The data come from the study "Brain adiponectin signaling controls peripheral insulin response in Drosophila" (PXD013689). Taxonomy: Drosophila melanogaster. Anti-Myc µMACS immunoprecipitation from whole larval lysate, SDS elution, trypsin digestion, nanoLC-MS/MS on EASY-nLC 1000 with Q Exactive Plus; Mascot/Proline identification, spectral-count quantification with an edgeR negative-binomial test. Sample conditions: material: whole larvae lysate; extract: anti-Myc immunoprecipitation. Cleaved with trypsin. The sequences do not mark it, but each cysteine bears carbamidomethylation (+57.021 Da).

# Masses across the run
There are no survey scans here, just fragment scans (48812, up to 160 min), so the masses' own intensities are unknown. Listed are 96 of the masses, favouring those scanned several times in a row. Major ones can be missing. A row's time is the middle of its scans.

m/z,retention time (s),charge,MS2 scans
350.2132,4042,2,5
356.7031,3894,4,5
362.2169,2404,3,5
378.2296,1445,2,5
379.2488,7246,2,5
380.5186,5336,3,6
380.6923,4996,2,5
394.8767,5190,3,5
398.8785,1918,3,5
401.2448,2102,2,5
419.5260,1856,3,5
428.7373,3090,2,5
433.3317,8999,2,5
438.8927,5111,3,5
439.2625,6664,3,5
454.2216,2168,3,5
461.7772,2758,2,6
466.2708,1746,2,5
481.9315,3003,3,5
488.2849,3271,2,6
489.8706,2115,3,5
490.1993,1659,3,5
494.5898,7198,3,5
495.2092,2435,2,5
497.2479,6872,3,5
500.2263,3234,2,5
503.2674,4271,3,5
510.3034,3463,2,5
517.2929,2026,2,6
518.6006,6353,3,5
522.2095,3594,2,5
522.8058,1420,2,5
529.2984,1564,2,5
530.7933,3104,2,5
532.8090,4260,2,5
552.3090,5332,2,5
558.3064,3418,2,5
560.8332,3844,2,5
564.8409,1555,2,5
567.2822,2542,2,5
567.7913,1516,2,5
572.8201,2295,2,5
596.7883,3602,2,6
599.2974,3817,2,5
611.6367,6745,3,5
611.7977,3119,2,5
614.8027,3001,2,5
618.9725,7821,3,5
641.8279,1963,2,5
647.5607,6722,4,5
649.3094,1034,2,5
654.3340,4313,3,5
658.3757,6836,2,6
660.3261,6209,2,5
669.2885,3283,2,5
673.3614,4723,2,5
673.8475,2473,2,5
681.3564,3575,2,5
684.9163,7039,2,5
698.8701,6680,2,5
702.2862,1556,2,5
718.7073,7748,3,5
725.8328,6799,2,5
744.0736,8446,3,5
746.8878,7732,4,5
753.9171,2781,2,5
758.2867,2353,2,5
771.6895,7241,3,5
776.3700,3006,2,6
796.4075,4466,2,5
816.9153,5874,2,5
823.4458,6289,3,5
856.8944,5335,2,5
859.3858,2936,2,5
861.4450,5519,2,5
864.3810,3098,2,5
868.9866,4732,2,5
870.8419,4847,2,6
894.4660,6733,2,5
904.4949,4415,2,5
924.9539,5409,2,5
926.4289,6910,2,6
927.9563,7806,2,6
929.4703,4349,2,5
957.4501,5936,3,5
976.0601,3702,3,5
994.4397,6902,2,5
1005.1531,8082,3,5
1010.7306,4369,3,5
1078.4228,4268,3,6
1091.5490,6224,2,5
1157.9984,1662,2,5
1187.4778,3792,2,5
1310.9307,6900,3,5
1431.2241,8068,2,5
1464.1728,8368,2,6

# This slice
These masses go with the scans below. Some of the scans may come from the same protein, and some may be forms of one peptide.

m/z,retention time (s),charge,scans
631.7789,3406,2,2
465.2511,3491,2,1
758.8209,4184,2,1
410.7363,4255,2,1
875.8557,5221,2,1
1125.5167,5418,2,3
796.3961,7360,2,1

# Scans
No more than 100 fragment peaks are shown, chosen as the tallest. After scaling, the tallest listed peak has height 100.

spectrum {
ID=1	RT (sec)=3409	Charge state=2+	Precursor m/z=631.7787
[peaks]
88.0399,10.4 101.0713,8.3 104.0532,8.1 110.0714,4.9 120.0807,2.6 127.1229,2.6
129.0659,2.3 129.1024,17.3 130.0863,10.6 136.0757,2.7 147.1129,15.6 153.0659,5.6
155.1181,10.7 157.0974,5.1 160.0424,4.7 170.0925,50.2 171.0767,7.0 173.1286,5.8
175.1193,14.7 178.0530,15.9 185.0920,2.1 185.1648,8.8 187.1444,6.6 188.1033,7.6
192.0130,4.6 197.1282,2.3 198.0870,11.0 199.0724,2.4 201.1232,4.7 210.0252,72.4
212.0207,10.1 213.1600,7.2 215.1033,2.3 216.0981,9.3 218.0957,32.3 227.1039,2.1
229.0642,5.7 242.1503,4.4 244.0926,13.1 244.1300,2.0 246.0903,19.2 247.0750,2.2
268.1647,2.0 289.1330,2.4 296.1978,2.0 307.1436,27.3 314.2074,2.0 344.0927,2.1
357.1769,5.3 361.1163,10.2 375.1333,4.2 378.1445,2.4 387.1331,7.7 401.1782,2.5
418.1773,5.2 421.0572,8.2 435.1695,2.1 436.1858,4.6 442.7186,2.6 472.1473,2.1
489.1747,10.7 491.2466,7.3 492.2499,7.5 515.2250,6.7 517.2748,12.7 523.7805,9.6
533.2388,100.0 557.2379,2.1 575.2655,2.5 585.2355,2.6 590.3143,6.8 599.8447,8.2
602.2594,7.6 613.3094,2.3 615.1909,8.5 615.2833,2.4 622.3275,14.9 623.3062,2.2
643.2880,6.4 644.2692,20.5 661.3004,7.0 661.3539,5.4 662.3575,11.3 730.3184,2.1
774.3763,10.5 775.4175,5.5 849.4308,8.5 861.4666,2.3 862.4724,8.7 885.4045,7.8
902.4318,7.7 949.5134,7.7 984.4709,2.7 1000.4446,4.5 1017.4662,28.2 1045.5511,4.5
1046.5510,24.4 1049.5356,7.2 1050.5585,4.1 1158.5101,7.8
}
First choice: NMDQLQPECK (confident)
From: Golgi complex-localized glycoprotein 1, isoform B (Glg1, M9PIG4)
Explained peaks:
m/z 88.0399: imm D
m/z 101.0713: imm Q
m/z 104.0532: imm M
m/z 129.1024: y1-H2O
m/z 130.0863: y1-NH3
m/z 147.1129: y1
m/z 218.0957: a2
m/z 229.0642: b2-NH3
m/z 246.0903: b2
m/z 289.1330: y2-H2O
m/z 307.1436: y2
m/z 344.0927: b3-NH3
m/z 357.1769: internal-DQL
m/z 361.1163: b3
m/z 375.1333: internal-MDQ
m/z 387.1331: internal-PEC
m/z 418.1773: y3-H2O
m/z 436.1858: y3
m/z 442.7186: y7-H2O++
m/z 472.1473: b4-NH3
m/z 489.1747: b4
m/z 515.2250: y4-H2O
m/z 533.2388: y4
m/z 585.2355: b5-NH3
m/z 602.2594: b5
m/z 643.2880: y5-H2O
m/z 644.2692: y5-NH3
m/z 661.3004: y5
m/z 730.3184: b6
m/z 774.3763: y6
m/z 885.4045: y7-NH3
m/z 902.4318: y7
m/z 1000.4446: y8-NH3
m/z 1017.4662: y8

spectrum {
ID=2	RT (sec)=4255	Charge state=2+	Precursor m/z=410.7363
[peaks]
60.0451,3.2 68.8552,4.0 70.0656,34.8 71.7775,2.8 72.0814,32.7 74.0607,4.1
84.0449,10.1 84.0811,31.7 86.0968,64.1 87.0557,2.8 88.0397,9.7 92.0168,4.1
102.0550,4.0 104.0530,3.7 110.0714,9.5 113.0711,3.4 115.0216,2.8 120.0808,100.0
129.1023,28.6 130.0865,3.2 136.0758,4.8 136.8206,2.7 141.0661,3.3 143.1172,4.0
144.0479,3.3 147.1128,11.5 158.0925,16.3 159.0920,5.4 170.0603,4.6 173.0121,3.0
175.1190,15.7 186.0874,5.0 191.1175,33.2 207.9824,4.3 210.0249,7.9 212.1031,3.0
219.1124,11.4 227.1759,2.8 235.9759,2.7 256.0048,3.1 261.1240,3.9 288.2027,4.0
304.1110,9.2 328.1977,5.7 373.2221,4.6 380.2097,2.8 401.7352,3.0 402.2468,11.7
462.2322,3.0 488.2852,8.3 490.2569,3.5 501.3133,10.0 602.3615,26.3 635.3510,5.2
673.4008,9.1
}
First choice: FATVNLR (confident)
From: MIP04578p (C1C5A7)
Explained peaks:
m/z 72.0814: imm V
m/z 74.0607: imm T
m/z 86.0968: imm L/I
m/z 87.0557: imm N
m/z 120.0808: imm F
m/z 158.0925: y1-NH3
m/z 175.1190: y1
m/z 191.1175: a2
m/z 219.1124: b2
m/z 288.2027: y2
m/z 328.1977: y6-H2O++
m/z 401.7352: parent-H2O++
m/z 402.2468: y3
m/z 501.3133: y4
m/z 602.3615: y5
m/z 673.4008: y6

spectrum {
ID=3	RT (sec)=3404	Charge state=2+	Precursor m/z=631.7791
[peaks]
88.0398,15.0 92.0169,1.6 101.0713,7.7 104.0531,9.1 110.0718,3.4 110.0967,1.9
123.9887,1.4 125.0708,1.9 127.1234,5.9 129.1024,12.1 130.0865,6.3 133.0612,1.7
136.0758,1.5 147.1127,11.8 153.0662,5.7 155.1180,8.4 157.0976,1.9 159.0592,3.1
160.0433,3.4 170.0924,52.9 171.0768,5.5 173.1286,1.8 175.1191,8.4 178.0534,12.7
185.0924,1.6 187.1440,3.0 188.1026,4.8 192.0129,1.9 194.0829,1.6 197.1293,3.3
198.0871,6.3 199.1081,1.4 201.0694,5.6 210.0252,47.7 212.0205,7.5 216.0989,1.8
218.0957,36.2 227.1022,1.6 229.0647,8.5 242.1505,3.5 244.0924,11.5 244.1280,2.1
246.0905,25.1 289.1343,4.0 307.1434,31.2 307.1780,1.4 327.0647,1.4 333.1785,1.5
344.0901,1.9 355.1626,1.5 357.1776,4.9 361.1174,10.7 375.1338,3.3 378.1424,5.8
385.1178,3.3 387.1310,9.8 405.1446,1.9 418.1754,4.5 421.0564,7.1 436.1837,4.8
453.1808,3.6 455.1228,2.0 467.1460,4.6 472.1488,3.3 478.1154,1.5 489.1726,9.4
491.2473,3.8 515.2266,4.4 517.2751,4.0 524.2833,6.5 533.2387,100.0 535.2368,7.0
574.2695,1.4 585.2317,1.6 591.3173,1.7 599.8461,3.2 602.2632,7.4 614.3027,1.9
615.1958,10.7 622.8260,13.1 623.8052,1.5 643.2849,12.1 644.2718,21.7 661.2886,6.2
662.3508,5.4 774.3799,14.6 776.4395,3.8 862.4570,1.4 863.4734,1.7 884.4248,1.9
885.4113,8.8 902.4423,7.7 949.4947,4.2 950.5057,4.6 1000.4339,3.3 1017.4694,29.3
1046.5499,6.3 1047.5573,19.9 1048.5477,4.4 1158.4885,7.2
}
Same precursor as scan 1 and at about the same time. The peaks in common include scan 1's y1, y2, y3, y4, y5, y6, y7 and y8.
First choice: NMDQLQPECK (confident)
From: Golgi complex-localized glycoprotein 1, isoform B (Glg1, M9PIG4)
Explained peaks:
m/z 88.0398: imm D
m/z 101.0713: imm Q
m/z 104.0531: imm M
m/z 129.1024: y1-H2O
m/z 130.0865: y1-NH3
m/z 147.1127: y1
m/z 199.1081: internal-PE-CO
m/z 216.0989: internal-DQ-CO
m/z 218.0957: a2
m/z 227.1022: internal-PE
m/z 229.0647: b2-NH3
m/z 242.1505: internal-QL
m/z 244.0924: internal-DQ
m/z 246.0905: b2
m/z 289.1343: y2-H2O
m/z 307.1434: y2
m/z 344.0901: b3-NH3
m/z 355.1626: internal-QPE
m/z 357.1776: internal-DQL
m/z 361.1174: b3
m/z 375.1338: internal-MDQ
m/z 387.1310: internal-PEC
m/z 418.1754: y3-H2O
m/z 436.1837: y3
m/z 472.1488: b4-NH3
m/z 489.1726: b4
m/z 515.2266: y4-H2O
m/z 533.2387: y4
m/z 585.2317: b5-NH3
m/z 602.2632: b5
m/z 643.2849: y5-H2O
m/z 644.2718: y5-NH3
m/z 661.2886: y5
m/z 774.3799: y6
m/z 884.4248: y7-H2O
m/z 885.4113: y7-NH3
m/z 902.4423: y7
m/z 1000.4339: y8-NH3
m/z 1017.4694: y8

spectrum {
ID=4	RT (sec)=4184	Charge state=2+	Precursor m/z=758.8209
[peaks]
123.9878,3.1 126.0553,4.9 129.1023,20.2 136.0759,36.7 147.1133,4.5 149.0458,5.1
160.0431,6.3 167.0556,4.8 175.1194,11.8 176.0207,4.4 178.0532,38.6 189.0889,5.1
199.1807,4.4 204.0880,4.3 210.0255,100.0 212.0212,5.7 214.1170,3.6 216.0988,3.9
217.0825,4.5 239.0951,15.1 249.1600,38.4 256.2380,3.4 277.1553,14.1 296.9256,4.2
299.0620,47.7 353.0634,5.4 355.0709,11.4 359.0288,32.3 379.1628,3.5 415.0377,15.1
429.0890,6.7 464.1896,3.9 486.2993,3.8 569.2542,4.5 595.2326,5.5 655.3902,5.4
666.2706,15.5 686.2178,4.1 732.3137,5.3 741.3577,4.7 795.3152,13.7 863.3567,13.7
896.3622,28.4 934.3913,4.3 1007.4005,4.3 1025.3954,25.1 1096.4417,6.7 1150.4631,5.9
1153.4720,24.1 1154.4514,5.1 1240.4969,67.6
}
First choice: IYSGAETEAMCER (confident)
From: Miles to go, isoform E (mtgo, B7YZW3)
Explained peaks:
m/z 136.0759: imm Y
m/z 175.1194: y1
m/z 216.0988: internal-SGA
m/z 249.1600: a2
m/z 277.1553: b2
m/z 379.1628: internal-YSGA
m/z 464.1896: y3
m/z 595.2326: y4
m/z 666.2706: y5
m/z 795.3152: y6
m/z 896.3622: y7
m/z 1007.4005: y8-H2O
m/z 1025.3954: y8
m/z 1096.4417: y9
m/z 1153.4720: y10
m/z 1240.4969: y11

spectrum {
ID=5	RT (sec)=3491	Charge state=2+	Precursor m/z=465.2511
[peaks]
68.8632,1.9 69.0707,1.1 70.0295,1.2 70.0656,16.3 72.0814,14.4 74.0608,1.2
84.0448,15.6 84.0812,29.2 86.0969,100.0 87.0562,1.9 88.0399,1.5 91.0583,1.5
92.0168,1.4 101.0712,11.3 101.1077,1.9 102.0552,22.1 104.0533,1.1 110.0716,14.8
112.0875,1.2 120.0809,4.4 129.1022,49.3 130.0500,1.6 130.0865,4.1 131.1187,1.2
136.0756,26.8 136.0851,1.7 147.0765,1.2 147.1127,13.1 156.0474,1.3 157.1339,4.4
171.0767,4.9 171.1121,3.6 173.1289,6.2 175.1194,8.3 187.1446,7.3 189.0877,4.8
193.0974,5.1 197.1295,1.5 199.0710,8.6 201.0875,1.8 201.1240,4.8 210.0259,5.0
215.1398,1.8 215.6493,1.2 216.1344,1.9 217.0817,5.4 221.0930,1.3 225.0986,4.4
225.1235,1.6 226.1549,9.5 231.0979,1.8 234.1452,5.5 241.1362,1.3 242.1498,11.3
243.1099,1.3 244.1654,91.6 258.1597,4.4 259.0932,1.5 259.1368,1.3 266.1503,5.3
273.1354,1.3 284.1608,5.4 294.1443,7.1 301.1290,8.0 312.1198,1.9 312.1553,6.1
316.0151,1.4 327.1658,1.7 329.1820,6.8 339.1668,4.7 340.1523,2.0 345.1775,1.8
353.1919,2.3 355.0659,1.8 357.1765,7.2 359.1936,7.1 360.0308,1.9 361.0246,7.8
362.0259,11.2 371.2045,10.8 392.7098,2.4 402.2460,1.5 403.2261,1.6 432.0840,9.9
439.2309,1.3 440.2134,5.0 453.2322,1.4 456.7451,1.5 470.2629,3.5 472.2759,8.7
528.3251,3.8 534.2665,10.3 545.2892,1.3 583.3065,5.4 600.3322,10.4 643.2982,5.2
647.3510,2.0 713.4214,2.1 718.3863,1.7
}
First choice: ESIQLDPK (confident)
From: Golgi complex-localized glycoprotein 1, isoform B (Glg1, M9PIG4)
Explained peaks:
m/z 70.0656: imm P
m/z 84.0448: imm E-H2O
m/z 84.0812: imm K-NH3
m/z 86.0969: imm L/I
m/z 88.0399: imm D
m/z 101.0712: imm Q
m/z 101.1077: imm K
m/z 102.0552: a1
m/z 129.1022: y1-H2O
m/z 130.0865: y1-NH3
m/z 147.1127: y1
m/z 173.1289: internal-SI-CO
m/z 189.0877: a2
m/z 199.0710: b2-H2O
m/z 201.1240: internal-SI
m/z 217.0817: b2
m/z 226.1549: y2-H2O
m/z 242.1498: internal-IQ
m/z 244.1654: y2
m/z 312.1553: b3-H2O
m/z 329.1820: internal-SIQ
m/z 357.1765: internal-QLD
m/z 359.1936: y3
m/z 440.2134: b4-H2O
m/z 470.2629: internal-IQLD
m/z 472.2759: y4
m/z 583.3065: y5-NH3
m/z 600.3322: y5
m/z 713.4214: y6

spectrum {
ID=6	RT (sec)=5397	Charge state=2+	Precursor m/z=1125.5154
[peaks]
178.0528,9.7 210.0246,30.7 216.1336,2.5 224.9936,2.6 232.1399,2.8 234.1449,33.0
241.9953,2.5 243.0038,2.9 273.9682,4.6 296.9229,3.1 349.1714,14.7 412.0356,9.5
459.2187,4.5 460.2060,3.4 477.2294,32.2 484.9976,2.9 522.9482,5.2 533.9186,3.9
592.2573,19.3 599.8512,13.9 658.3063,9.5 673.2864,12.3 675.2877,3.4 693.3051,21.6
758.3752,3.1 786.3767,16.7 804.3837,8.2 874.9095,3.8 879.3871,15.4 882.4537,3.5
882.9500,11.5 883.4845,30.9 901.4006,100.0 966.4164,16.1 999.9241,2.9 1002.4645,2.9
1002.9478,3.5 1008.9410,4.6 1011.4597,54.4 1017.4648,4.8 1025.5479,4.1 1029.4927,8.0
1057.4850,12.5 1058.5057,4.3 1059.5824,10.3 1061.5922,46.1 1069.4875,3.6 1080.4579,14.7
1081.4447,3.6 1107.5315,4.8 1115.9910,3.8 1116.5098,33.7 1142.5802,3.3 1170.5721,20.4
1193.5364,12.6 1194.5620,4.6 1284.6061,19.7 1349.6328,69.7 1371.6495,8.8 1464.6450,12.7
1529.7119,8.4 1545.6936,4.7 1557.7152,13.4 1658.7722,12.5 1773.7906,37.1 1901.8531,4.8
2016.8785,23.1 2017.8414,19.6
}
First choice: unassigned

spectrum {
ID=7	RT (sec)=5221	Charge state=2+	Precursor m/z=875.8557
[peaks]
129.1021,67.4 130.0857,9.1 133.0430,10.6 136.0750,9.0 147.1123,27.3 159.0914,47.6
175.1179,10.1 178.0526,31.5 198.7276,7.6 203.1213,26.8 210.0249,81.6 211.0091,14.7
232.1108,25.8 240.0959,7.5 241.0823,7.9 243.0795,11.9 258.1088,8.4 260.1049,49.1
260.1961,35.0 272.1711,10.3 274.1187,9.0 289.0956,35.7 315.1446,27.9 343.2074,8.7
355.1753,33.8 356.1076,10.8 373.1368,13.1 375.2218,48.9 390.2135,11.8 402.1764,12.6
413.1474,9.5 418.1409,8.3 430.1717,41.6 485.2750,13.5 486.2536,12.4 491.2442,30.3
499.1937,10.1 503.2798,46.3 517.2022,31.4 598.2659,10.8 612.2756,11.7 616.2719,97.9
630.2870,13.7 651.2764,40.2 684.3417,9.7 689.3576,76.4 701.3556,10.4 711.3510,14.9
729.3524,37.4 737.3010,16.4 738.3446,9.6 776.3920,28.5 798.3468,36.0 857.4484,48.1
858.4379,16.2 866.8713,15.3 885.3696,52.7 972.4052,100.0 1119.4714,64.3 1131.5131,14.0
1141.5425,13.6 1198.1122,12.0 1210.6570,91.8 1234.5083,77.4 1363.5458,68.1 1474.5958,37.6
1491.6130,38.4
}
First choice: VCQEDFSSFCSQEK (confident)
From: Golgi complex-localized glycoprotein 1, isoform B (Glg1, M9PIG4)
Explained peaks:
m/z 129.1021: y1-H2O
m/z 130.0857: y1-NH3
m/z 133.0430: imm C(cam)
m/z 147.1123: y1
m/z 232.1108: a2
m/z 260.1049: b2
m/z 373.1368: internal-QED
m/z 418.1409: internal-CQE
m/z 491.2442: y4
m/z 499.1937: b4-H2O
m/z 517.2022: b4
m/z 651.2764: y5
m/z 737.3010: y12-H2O++
m/z 798.3468: y6
m/z 885.3696: y7
m/z 972.4052: y8
m/z 1119.4714: y9
m/z 1234.5083: y10
m/z 1363.5458: y11
m/z 1474.5958: y12-NH3
m/z 1491.6130: y12

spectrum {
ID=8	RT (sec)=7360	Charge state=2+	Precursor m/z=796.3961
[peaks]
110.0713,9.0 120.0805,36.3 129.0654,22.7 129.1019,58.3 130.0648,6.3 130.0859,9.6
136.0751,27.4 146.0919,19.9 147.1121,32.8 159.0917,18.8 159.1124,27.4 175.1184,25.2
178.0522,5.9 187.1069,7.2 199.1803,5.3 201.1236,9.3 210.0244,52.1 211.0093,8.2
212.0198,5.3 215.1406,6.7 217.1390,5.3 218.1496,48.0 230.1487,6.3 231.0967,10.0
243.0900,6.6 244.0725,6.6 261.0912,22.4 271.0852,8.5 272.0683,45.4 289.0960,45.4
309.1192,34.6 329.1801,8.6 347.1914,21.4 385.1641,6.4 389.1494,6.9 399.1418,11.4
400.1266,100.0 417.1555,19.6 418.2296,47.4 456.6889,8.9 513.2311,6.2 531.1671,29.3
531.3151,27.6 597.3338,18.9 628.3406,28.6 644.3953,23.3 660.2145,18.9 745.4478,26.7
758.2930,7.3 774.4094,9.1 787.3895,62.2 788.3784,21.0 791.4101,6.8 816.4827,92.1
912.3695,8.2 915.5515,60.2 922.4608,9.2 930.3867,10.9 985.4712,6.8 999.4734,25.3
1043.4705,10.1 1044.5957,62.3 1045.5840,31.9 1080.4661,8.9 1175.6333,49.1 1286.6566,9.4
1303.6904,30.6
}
First choice: QCQMEVATLIAEAK (confident)
From: Golgi complex-localized glycoprotein 1, isoform B (Glg1, M9PIG4)
Explained peaks:
m/z 129.1019: y1-H2O
m/z 130.0859: y1-NH3
m/z 147.1121: y1
m/z 201.1236: y2-NH3
m/z 215.1406: internal-TL
m/z 218.1496: y2
m/z 261.0912: internal-ME
m/z 271.0852: b2-H2O
m/z 272.0683: b2-NH3
m/z 289.0960: b2
m/z 329.1801: y3-H2O
m/z 347.1914: y3
m/z 389.1494: internal-QME
m/z 399.1418: b3-H2O
m/z 400.1266: b3-NH3
m/z 417.1555: b3
m/z 418.2296: y4
m/z 531.1671: b4-NH3
m/z 531.3151: y5
m/z 644.3953: y6
m/z 660.2145: b5-NH3
m/z 745.4478: y7
m/z 758.2930: b6-H2O
m/z 787.3895: parent-H2O++
m/z 816.4827: y8
m/z 915.5515: y9
m/z 930.3867: b8-H2O
m/z 1043.4705: b9-H2O
m/z 1044.5957: y10
m/z 1175.6333: y11
m/z 1286.6566: y12-NH3
m/z 1303.6904: y12

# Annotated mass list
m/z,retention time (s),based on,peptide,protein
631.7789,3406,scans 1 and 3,NMDQLQPECK,Glg1
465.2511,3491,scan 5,ESIQLDPK,Glg1
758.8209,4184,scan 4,IYSGAETEAMCER,mtgo
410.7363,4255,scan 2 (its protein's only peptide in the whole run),FATVNLR,MIP04578p (C1C5A7) (rests on one peptide)
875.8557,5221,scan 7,VCQEDFSSFCSQEK,Glg1
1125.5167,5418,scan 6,unknown,-
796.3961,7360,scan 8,QCQMEVATLIAEAK,Glg1

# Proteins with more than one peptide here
- Scans 1, 3, 5, 7 and 8: 4 peptides of Golgi complex-localized glycoprotein 1, isoform B (Glg1, M9PIG4). These scans cover residues 222-235, 585-594, 737-744 and 972-985 of its 1107 residues.